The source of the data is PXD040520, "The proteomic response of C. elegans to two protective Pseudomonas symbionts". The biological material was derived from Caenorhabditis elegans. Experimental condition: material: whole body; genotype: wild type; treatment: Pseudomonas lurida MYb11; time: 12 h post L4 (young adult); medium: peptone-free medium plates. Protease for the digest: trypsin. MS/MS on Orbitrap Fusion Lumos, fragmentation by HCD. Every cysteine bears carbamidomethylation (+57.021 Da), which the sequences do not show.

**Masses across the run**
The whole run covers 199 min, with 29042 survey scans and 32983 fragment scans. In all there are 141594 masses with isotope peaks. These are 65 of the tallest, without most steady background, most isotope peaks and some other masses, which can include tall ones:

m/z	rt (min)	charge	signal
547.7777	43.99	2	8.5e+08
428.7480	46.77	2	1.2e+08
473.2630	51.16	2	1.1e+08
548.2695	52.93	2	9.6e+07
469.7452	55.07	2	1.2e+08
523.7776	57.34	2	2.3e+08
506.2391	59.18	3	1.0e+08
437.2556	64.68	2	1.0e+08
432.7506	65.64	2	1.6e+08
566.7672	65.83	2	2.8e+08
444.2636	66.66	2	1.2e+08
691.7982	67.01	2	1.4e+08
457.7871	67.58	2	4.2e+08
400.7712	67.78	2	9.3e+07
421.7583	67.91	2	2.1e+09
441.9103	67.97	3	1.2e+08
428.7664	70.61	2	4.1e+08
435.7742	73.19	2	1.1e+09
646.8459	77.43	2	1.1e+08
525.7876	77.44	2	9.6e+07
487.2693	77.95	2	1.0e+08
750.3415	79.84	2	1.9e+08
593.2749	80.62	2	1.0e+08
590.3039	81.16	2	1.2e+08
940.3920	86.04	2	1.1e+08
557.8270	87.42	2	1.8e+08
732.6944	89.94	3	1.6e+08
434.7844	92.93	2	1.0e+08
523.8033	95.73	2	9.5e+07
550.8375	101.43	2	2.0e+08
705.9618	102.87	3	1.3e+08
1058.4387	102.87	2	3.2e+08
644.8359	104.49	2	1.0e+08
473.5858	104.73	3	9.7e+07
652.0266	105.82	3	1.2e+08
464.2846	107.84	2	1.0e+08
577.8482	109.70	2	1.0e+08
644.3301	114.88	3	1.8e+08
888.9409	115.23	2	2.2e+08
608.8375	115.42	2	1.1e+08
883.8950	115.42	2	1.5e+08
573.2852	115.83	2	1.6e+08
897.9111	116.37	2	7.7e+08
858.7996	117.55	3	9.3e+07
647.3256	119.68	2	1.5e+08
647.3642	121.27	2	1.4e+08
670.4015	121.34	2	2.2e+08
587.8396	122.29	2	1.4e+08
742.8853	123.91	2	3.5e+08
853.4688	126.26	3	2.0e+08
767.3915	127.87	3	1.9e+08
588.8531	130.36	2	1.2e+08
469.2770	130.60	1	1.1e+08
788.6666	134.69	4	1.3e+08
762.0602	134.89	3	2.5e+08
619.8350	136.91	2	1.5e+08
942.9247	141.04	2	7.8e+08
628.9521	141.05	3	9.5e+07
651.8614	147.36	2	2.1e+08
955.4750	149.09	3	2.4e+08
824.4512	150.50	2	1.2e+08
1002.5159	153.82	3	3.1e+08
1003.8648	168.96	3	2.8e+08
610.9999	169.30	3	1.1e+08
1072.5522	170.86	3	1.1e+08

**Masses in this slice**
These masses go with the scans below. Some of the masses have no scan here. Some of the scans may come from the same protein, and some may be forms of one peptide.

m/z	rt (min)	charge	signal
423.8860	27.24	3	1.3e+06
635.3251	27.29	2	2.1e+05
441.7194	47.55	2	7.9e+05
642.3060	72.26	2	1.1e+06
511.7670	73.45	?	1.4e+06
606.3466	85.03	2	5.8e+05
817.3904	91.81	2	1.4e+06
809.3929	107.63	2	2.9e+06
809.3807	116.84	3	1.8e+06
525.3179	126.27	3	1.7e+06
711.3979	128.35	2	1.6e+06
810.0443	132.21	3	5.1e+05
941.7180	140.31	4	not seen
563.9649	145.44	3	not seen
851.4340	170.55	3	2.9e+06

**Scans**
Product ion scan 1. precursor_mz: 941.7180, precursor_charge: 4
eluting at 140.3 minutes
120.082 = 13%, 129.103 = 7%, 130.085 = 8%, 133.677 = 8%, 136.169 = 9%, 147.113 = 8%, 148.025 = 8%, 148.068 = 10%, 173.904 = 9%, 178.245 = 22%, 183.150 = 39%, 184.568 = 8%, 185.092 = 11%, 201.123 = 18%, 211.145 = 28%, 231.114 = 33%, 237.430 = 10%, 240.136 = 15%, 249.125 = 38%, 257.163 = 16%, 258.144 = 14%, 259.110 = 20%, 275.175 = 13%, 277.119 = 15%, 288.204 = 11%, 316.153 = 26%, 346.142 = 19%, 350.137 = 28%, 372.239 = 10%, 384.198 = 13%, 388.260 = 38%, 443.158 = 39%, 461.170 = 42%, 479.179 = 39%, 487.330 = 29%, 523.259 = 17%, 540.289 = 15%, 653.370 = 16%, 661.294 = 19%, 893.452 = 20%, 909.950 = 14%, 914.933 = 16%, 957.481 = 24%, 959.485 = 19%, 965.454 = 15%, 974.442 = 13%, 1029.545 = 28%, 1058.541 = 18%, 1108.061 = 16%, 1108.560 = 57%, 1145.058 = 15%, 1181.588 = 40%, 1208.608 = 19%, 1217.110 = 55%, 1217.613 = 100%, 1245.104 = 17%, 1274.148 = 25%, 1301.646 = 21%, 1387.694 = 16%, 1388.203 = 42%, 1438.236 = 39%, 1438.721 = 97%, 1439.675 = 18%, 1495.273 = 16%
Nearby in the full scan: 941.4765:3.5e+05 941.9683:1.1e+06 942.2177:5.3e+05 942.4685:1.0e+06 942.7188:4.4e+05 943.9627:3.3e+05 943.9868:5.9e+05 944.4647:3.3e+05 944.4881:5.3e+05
Rank 1: EFSDISPITGGNIAFSTLEGRPSAHAFEESEVLQK (probable, 90%)
From: Laminin-like protein lam-2 (lam-2, Q18823)
Annotated peaks:
1217.61  y22++ M+1
1108.56  y9
1217.11  y22++
461.17  b4-H2O
1181.59  y21++
479.18  b4
1438.24  y27++
388.26  y3
249.13  a2
487.33  y4
350.14  int FSD
316.15  int SDI
957.48  y17++
259.11  b2-H2O
661.29  b6-H2O
346.14  b3-H2O
1208.61  y22-NH3++
1387.69  y12
1108.06  y20++
257.16  y2-H2O
277.12  b2
258.14  y2-NH3
120.08  imm(F)
275.18  y2
147.11  y1
130.09  y1-NH3
129.10  y1-H2O

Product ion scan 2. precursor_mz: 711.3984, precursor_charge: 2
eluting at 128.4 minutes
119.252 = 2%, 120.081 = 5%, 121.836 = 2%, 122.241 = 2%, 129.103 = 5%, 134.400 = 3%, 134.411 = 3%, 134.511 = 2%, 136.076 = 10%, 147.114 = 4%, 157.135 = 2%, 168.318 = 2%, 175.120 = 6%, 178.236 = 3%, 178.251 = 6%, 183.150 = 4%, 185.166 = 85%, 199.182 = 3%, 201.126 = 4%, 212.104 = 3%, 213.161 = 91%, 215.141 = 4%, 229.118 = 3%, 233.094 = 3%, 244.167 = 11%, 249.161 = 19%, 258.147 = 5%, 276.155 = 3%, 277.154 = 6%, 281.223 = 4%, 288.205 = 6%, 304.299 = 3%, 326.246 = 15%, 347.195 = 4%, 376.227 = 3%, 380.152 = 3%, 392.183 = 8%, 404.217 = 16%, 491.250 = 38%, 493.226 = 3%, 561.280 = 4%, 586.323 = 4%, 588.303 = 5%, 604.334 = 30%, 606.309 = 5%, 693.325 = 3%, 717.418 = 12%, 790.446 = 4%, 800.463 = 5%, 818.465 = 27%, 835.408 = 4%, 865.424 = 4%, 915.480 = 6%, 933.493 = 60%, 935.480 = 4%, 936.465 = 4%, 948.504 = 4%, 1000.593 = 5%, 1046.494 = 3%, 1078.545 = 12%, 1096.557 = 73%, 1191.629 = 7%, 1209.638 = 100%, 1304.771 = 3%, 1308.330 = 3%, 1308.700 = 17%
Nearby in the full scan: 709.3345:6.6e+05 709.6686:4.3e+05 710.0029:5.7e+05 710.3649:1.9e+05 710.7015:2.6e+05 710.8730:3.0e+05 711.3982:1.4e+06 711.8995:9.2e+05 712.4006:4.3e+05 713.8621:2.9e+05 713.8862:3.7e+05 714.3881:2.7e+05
Rank 1: IVLYDTLLSGAEK (secure, 99%)
From: CAAX prenyl protease 1 homolog (fce-1, Q9XVE5)
Annotated peaks:
1209.64  y11
213.16  b2
185.17  a2
1096.56  y10
933.49  y9
491.25  y5
604.33  b5
818.47  b7
249.16  int LY-CO
1308.70  y12
404.22  y4
326.25  b3
1078.55  y10-H2O
717.42  y7
136.08  imm(Y)
392.18  int LYD
1191.63  y11-H2O
915.48  y9-H2O
277.15  int LY
129.10  y1-H2O
258.15  y2-H2O
800.46  b7-H2O
586.32  b5-H2O
147.11  y1
347.20  y3
215.14  int TL
201.13  int LS
276.16  y2
376.23  int VLY

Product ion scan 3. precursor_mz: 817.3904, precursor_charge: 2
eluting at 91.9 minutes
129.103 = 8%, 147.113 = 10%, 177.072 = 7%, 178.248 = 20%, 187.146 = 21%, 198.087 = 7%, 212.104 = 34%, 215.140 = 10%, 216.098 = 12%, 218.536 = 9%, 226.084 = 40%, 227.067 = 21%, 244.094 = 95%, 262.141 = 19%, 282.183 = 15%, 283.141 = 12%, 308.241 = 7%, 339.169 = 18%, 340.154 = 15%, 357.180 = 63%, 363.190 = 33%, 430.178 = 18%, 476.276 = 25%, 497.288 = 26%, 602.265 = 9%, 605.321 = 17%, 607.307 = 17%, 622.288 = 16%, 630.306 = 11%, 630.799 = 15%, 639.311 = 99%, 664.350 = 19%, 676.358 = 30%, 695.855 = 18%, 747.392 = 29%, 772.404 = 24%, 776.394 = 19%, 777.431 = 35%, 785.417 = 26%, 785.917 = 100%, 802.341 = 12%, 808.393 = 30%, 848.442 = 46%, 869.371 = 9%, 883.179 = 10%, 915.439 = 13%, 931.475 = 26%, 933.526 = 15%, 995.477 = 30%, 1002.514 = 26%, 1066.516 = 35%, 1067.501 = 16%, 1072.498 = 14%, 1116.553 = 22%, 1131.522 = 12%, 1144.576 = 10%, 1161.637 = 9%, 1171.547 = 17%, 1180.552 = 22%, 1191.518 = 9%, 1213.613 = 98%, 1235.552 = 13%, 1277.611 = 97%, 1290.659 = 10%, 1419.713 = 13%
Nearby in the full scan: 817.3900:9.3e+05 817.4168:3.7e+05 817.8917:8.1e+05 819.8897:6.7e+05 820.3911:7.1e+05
Rank 1: QDLPNAM(ox)TAAELTDK (secure, 99%)
From: ADP-ribosylation factor (arf-5, G5EFK4)
Annotated peaks:
639.31  b6
1213.61  y12-CH4SO
1277.61  y12
244.09  b2
357.18  b3
848.44  y8
226.08  b2-H2O
1066.52  y10
212.10  int PN
363.19  y3
995.48  y9
808.39  prec-H2O++
676.36  y6
747.39  y7
931.48  y9-CH4SO
1002.51  y10-CH4SO
476.28  y4
1180.55  y11
187.15  int LT-CO
227.07  b2-NH3
262.14  y2
339.17  b3-H2O
430.18  int PNAM(ox)
695.86  y13++
605.32  y5
622.29  b6-NH3
630.80  y12-NH3++
340.15  b3-NH3
216.10  a2
283.14  int PNA
630.31  y12-H2O++
147.11  y1
215.14  int LT
602.27  int PNAM(ox)TA
129.10  y1-H2O

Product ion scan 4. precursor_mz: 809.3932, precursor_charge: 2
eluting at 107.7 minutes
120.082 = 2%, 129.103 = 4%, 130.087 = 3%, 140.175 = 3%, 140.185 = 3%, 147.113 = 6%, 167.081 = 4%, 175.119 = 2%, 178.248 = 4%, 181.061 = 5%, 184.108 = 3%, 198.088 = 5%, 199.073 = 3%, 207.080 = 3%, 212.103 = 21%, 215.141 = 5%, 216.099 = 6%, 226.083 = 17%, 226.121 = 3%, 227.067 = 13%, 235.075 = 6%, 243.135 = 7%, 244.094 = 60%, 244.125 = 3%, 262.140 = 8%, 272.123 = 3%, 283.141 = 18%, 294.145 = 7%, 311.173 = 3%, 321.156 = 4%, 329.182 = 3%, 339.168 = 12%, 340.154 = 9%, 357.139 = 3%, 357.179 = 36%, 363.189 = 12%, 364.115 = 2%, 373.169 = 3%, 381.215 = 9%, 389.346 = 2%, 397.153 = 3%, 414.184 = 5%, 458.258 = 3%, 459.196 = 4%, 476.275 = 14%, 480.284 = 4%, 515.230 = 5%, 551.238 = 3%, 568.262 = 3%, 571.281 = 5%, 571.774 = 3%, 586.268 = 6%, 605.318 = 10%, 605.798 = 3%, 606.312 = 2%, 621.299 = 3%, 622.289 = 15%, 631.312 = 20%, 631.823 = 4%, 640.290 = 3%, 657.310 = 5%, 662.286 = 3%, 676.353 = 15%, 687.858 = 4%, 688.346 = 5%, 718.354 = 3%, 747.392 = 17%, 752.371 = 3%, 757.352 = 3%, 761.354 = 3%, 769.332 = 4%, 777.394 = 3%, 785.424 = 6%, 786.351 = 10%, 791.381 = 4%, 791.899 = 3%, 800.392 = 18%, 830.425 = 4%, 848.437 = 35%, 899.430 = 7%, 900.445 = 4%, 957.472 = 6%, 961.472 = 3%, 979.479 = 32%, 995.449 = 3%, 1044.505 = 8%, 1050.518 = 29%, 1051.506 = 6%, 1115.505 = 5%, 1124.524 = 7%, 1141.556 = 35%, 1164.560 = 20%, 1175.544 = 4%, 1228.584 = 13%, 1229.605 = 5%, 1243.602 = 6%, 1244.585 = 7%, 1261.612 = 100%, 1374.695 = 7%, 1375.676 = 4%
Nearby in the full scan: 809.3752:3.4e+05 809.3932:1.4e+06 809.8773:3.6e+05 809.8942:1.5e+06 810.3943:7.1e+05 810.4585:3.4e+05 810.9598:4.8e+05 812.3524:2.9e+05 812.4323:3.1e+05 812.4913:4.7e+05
Compared with scan 3, this peptide measures about 15.99 Da lighter. The peaks in common include that scan's y1, y2, y3, y4, y5, y6, y7 and y8. Moved by the same mass, divided by the ion's charge: scan 3's y9 to 979.48, y10 to 1050.52, y11 to 1164.56, y12 to 1261.61, y13++ to 687.86.
Rank 1: QDLPNAMTAAELTDK (secure, 99%)
From: ADP-ribosylation factor (arf-5, G5EFK4)
Annotated peaks:
1261.61  y12
244.09  b2
357.18  b3
848.44  y8
979.48  y9
1050.52  y10
212.10  int PN
631.31  y12++
1164.56  y11
283.14  int PNA
800.39  prec-H2O++
226.08  b2-H2O
747.39  y7
622.29  b6-NH3
676.35  y6
476.28  y4
227.07  b2-NH3
339.17  b3-H2O
363.19  y3
605.32  y5
340.15  b3-NH3
262.14  y2
1244.59  y12-NH3
243.14  int EL
1374.70  y13
216.10  a2
586.27  int PNAMTA
1243.60  y12-H2O
147.11  y1
515.23  int PNAMT
215.14  int LT
414.18  int PNAM
687.86  y13++
830.43  y8-H2O
129.10  y1-H2O
458.26  y4-H2O
961.47  y9-H2O
184.11  int PN-CO
329.18  a3
272.12  int AAE
130.09  y1-NH3
621.30  b6-H2O

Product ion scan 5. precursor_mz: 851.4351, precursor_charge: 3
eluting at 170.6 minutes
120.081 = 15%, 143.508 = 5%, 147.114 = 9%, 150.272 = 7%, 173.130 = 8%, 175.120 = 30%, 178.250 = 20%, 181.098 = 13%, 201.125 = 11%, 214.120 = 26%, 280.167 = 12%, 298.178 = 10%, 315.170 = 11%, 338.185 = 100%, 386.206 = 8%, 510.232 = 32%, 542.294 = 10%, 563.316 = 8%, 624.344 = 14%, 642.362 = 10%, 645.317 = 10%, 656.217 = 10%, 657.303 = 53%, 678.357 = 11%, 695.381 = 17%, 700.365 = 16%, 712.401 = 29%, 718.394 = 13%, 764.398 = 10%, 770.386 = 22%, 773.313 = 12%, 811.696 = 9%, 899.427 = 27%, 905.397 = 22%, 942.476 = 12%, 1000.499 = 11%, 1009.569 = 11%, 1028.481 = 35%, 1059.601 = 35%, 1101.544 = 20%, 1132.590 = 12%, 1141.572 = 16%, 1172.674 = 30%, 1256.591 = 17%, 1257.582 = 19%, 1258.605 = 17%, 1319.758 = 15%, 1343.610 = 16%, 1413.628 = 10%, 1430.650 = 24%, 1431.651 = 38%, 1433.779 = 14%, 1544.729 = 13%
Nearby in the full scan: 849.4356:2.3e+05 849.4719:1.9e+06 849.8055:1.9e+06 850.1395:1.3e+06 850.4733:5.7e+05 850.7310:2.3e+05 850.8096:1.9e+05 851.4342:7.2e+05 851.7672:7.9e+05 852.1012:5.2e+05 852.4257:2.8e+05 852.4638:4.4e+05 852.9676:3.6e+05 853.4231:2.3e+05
Rank 1: VNISNLAPTVISSDLEELFGDYR (secure, 99%)
From: Chromatin target of PRMT1 protein C-terminal domain-containing protein (aly-3, Q21559)
Annotated peaks:
338.19  y2
657.30  y5
1431.65  y12 M+1
1028.48  y8
510.23  y4
175.12  y1
712.40  b7
899.43  y7
214.12  b2
1430.65  y12
770.39  y6
695.38  b7-NH3
1256.59  y10
1343.61  y11
120.08  imm(F)
624.34  b6-NH3
280.17  int PTV-H2O
201.13  int IS
1009.57  b10
315.17  int NIS
1413.63  y12-NH3
298.18  int PTV
173.13  int IS-CO
386.21  int SNLA

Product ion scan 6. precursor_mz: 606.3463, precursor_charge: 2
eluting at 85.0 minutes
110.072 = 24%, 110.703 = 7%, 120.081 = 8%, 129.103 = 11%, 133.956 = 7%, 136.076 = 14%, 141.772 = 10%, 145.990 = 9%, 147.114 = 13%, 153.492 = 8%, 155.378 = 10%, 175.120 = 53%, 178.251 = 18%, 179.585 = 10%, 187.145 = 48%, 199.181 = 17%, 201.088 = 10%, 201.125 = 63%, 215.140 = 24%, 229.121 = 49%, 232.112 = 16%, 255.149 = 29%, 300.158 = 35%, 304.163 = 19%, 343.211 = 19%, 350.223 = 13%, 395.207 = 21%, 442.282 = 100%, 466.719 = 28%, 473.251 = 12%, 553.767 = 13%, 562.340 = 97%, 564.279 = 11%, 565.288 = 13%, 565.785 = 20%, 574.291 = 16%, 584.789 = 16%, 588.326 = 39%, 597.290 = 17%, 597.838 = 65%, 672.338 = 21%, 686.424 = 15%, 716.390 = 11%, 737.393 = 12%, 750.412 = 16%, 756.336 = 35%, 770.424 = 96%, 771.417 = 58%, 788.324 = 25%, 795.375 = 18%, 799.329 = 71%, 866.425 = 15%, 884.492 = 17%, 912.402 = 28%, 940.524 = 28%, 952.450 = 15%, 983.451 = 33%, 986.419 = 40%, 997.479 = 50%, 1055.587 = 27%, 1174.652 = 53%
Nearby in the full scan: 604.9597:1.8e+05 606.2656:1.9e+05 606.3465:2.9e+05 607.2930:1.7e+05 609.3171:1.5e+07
Rank 1: RGTINLDGLPR (probable, 90%)
From: Phosphoenolpyruvate carboxykinase [GTP] (pck-1, O44906)
Annotated peaks:
442.28  y4
770.42  b7
597.84  prec-NH3++
175.12  y1
255.15  y2-NH3
940.52  b9
1055.59  y10
Probably mixed in: DLALSSDDYGR [z=2] - b2 229.12, b3 300.16, y3 395.21, y7 799.33, y9 983.45

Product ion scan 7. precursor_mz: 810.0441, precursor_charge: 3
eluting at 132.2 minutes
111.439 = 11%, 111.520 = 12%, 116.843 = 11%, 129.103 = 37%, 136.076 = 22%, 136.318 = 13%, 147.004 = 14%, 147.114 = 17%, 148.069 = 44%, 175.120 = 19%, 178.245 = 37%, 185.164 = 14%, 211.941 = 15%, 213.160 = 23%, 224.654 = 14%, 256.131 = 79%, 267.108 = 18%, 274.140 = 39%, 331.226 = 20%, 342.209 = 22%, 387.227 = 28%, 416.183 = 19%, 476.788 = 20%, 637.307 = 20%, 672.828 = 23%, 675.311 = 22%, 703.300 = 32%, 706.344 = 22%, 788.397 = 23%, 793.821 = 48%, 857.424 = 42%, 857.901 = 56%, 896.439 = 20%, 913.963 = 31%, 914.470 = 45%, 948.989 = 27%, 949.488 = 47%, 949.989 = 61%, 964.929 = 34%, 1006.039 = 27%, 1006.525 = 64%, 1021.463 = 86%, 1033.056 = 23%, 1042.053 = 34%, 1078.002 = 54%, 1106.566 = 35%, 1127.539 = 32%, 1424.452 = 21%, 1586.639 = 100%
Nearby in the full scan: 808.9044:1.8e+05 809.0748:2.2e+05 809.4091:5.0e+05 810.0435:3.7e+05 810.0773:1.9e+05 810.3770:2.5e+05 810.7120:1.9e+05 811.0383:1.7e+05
Rank 1: SSVILDVKPWDDETDLGEMEK plus a sodium ion in place of a proton (+21.982 Da), site not determined (uncertain, 40%)
From: Probable elongation factor 1-beta/1-delta 2 (eef-1B.2, Q9U2H9) (or a close relative), if the peptide is right
Annotated peaks:
1586.64  y13
1021.46  y17++
256.13  b3-H2O
1078.00  y18++
793.82  y13++
274.14  b3
129.10  y1-H2O
964.93  y16++
1127.54  y19++
387.23  b4
706.34  y6
147.11  y1

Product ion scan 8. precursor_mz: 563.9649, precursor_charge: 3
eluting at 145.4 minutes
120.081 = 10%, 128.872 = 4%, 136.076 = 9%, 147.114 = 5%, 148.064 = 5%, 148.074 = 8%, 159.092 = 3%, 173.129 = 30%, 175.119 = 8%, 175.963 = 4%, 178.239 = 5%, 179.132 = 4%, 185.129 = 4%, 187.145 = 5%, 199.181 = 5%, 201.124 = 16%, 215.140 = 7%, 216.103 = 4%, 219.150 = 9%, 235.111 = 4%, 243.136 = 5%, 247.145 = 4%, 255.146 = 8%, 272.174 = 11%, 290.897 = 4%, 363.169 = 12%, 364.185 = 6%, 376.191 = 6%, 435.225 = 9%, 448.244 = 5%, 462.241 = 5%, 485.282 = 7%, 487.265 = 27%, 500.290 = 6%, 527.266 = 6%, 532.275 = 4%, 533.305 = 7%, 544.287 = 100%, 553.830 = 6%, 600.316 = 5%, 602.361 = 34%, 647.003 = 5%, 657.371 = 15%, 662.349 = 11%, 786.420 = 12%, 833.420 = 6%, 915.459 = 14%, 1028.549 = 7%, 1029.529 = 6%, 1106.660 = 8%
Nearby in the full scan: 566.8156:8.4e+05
Rank 1: SIYAQVLEEIGGSAPR (secure, 99%)
From: ANK_REP_REGION domain-containing protein (CELE_T07C4.3, A0A8S4SL88)
Annotated peaks:
544.29  y6
173.13  a2
487.27  y5
201.12  b2
657.37  y7
915.46  y9
363.17  int YAQ
786.42  y8
272.17  y2
662.35  b6
435.23  b4
136.08  imm(Y)
255.15  y2-NH3
175.12  y1
215.14  int LE-CO
1028.55  y10
364.19  b3
527.27  y6-NH3
462.24  int YAQV
243.14  int LE
235.11  int YA

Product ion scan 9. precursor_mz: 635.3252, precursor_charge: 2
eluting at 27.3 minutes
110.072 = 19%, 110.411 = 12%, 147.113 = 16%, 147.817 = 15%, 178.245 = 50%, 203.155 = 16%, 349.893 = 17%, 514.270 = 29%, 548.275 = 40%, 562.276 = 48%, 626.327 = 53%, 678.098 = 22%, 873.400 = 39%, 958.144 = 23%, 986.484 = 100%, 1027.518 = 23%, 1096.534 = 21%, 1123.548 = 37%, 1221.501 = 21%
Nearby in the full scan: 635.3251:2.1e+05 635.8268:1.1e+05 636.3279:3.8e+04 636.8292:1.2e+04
Rank 1: IEESREELHK (probable, 90%)
From: ADP-ribosylation factor (arf-5, G5EFK4)
Annotated peaks:
986.48  b8
626.33  prec-H2O++
562.28  b9++
873.40  b7
1123.55  b9
514.27  y8++
1027.52  y8
110.07  imm(H)
147.11  y1

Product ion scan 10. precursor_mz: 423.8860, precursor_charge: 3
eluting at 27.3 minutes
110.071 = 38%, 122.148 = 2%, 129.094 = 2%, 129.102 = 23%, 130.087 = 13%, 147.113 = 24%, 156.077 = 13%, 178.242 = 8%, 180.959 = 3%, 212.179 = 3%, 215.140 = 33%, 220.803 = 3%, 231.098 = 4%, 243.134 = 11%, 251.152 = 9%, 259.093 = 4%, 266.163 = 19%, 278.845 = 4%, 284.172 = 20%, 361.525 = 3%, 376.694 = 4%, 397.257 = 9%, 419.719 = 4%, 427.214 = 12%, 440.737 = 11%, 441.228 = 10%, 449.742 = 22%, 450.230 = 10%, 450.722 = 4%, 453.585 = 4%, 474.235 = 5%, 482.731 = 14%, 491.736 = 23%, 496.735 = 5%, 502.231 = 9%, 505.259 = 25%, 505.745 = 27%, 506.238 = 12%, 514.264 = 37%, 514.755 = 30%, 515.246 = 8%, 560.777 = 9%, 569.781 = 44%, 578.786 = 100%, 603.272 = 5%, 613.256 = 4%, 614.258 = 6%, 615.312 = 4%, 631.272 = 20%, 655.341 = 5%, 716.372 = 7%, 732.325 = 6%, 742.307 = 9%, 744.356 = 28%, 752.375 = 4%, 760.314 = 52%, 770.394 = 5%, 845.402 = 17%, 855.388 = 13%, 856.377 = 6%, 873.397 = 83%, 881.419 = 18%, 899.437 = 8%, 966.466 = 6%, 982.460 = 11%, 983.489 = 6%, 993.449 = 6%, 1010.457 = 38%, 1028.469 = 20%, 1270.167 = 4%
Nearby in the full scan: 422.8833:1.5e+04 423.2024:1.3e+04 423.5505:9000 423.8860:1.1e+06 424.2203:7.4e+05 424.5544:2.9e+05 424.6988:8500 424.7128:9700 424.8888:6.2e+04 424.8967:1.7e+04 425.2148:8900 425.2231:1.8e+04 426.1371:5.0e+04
The same neutral mass as scan 9, at another charge and at about the same time. Recurring here: that scan's b7, y1 and y8++.
Rank 1: IEESREELHK (secure, 99%)
From: ADP-ribosylation factor (arf-5, G5EFK4)
Annotated peaks:
578.79  y9++
873.40  b7
569.78  y9-H2O++
110.07  imm(H)
514.26  y8++
215.14  a2
744.36  b6
505.26  y8-H2O++
147.11  y1
129.10  y1-H2O
449.74  y7++
284.17  y2
266.16  y2-H2O
845.40  a7
130.09  y1-NH3
855.39  b7-H2O
243.13  b2
440.74  y7-H2O++
441.23  y7-NH3++
502.23  int EESR
251.15  int LH
397.26  y3
856.38  b7-NH3
655.34  y5
231.10  int EE-CO
615.31  b5
259.09  int EE

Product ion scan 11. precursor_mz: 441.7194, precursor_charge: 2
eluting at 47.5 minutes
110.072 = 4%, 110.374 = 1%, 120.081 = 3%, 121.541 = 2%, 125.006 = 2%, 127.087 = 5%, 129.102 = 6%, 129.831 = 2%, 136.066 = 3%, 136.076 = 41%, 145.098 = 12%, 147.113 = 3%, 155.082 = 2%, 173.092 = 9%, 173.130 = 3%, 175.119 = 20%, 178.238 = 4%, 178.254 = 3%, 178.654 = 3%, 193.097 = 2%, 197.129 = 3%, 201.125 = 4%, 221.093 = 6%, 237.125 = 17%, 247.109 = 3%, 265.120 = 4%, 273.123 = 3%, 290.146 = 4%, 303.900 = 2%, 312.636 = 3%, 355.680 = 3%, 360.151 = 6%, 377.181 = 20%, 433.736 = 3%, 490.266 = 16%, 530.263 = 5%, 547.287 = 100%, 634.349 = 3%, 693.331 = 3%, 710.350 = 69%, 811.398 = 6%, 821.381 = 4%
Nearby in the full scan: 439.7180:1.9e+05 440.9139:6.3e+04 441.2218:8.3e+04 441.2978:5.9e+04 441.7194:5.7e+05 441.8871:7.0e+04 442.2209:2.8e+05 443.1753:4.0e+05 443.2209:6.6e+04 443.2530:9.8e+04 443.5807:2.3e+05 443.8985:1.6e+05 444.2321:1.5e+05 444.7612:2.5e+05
Rank 1: ATYGLSDR (secure, 99%)
From: Laminin-like protein lam-2 (lam-2, Q18823)
Annotated peaks:
547.29  y5
710.35  y6
136.08  imm(Y)
377.18  y3
175.12  y1
237.13  y4-NH3++
490.27  y4
145.10  a2
173.09  b2
360.15  y3-NH3
811.40  y7
221.09  int YG
530.26  y5-NH3
290.15  y2
265.12  int TY
201.13  int LS
273.12  y2-NH3
693.33  y6-NH3
173.13  int LS-CO
247.11  int TY-H2O
355.68  y6++
193.10  int YG-CO
155.08  b2-H2O

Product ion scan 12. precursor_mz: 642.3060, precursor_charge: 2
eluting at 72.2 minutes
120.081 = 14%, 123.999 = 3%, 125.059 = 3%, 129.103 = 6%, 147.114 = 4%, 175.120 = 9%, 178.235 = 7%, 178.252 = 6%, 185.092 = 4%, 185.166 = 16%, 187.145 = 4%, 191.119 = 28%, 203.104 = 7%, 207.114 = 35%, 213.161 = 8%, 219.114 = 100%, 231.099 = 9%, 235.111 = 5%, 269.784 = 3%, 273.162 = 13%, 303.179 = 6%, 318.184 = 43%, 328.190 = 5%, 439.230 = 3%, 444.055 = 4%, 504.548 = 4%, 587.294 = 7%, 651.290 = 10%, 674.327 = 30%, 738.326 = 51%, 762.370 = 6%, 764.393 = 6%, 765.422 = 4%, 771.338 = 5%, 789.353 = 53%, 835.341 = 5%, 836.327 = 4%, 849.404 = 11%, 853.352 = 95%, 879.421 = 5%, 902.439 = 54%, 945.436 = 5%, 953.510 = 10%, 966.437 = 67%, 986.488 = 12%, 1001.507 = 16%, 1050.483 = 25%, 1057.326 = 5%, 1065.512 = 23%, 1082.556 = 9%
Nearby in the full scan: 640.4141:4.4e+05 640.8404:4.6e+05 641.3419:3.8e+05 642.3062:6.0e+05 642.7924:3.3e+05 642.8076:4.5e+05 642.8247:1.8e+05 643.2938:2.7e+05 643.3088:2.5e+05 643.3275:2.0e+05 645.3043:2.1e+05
Rank 1: FAVIDSSNM(ox)AGR (secure, 99%)
From: Chromatin target of PRMT1 protein C-terminal domain-containing protein (aly-3, Q21559)
Annotated peaks:
219.11  b2
853.35  y8
966.44  y9
902.44  y9-CH4SO
789.35  y8-CH4SO
738.33  y7
318.18  b3
674.33  y7-CH4SO
191.12  a2
1065.51  y10
1001.51  y10-CH4SO
185.17  int VI-CO
120.08  imm(F)
651.29  y6
175.12  y1
213.16  int VI
587.29  y6-CH4SO
303.18  y3
835.34  y8-H2O
328.19  int VID
836.33  y8-NH3

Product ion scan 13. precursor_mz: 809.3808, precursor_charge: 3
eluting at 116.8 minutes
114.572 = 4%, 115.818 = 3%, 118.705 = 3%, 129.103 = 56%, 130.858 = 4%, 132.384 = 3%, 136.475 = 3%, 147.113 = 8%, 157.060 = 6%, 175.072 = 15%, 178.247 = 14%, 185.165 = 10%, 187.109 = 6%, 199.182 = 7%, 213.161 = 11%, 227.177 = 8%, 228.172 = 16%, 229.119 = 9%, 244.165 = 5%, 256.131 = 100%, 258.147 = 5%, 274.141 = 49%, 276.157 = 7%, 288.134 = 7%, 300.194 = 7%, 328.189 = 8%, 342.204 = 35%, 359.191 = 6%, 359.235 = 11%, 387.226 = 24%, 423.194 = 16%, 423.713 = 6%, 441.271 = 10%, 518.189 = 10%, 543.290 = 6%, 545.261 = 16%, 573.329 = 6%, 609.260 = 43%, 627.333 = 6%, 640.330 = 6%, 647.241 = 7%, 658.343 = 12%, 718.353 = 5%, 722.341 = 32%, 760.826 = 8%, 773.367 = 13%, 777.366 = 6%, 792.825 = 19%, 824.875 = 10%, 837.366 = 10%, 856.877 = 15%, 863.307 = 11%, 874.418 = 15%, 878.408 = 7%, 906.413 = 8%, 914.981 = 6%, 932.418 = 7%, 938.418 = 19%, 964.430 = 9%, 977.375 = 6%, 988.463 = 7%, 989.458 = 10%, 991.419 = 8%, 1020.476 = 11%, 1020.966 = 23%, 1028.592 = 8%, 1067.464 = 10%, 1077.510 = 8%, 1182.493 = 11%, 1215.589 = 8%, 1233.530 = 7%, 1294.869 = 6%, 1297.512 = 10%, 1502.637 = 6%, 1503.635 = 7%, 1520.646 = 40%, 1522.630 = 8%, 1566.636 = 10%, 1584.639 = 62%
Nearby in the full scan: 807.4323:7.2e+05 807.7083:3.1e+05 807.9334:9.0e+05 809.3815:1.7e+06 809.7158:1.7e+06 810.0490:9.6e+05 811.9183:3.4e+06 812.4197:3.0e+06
Rank 1: SSVILDVKPW(kyn)DDETDLGEM(ox)EK (probable, 90%)
From: Probable elongation factor 1-beta/1-delta 2 (eef-1B.2, Q9U2H9) (or a close relative)
Annotated peaks:
256.13  b3-H2O
1584.64  y13
129.10  y1-H2O
274.14  b3
609.26  y5
1520.65  y13-CH4SO
342.20  int ILD
722.34  y6
387.23  b4
792.83  y13++
938.42  y8
423.19  y3
545.26  y5-CH4SO
228.17  int VK
874.42  y8-CH4SO
175.07  b2
856.88  y14++
773.37  y7-CH4SO
658.34  y6-CH4SO
1020.48  y17++
1182.49  y10
213.16  int VI
185.17  int VI-CO
824.88  y14-CH4SO++
837.37  y7
1067.46  y9
441.27  int VILD
1297.51  y11
518.19  int PW(kyn)DD
1566.64  y13-H2O
229.12  int LD
906.41  y15++
147.11  y1
328.19  int LDV
227.18  int IL
760.83  y13-CH4SO++
988.46  y17-CH4SO++
199.18  int IL-CO
300.19  int SVI
288.13  int PW(kyn)
276.16  y2
157.06  b2-H2O
187.11  int SV
258.15  y2-H2O

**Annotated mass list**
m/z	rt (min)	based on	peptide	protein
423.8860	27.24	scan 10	IEESREELHK	arf-5
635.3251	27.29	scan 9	IEESREELHK	arf-5
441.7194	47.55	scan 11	ATYGLSDR	lam-2
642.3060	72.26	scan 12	FAVIDSSNM(ox)AGR	aly-3
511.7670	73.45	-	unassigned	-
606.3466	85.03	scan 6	RGTINLDGLPR	pck-1
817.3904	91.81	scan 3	QDLPNAM(ox)TAAELTDK	arf-5
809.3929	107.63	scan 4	QDLPNAMTAAELTDK	arf-5
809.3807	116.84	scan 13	SSVILDVKPW(kyn)DDETDLGEM(ox)EK	eef-1B.2 (or a close relative)
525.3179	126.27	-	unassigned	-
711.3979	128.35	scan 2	IVLYDTLLSGAEK	fce-1
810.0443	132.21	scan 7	SSVILDVKPWDDETDLGEMEK with a sodium ion in place of a proton (+21.982 Da); the site is not settled (only a guess)	eef-1B.2 (or a close relative), if the peptide is right
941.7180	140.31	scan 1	EFSDISPITGGNIAFSTLEGRPSAHAFEESEVLQK	lam-2
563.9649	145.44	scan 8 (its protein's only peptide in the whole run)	SIYAQVLEEIGGSAPR	ANK_REP_REGION domain-containing protein (A0A8S4SL88) (rests on one peptide)
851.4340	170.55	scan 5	VNISNLAPTVISSDLEELFGDYR	aly-3

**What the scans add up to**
- Scans 1 and 11: 2 peptides of Laminin-like protein lam-2 (lam-2, Q18823). These scans cover residues 186-193 and 209-243 of its 1633 residues.
- Scans 3, 4, 9 and 10: 2 peptides of ADP-ribosylation factor (arf-5, G5EFK4). These scans cover residues 100-109 and 128-142 of its 180 residues.
- Scans 5 and 12: 2 peptides of Chromatin target of PRMT1 protein C-terminal domain-containing protein (aly-3, Q21559). These scans cover residues 76-98 and 144-155 of its 240 residues.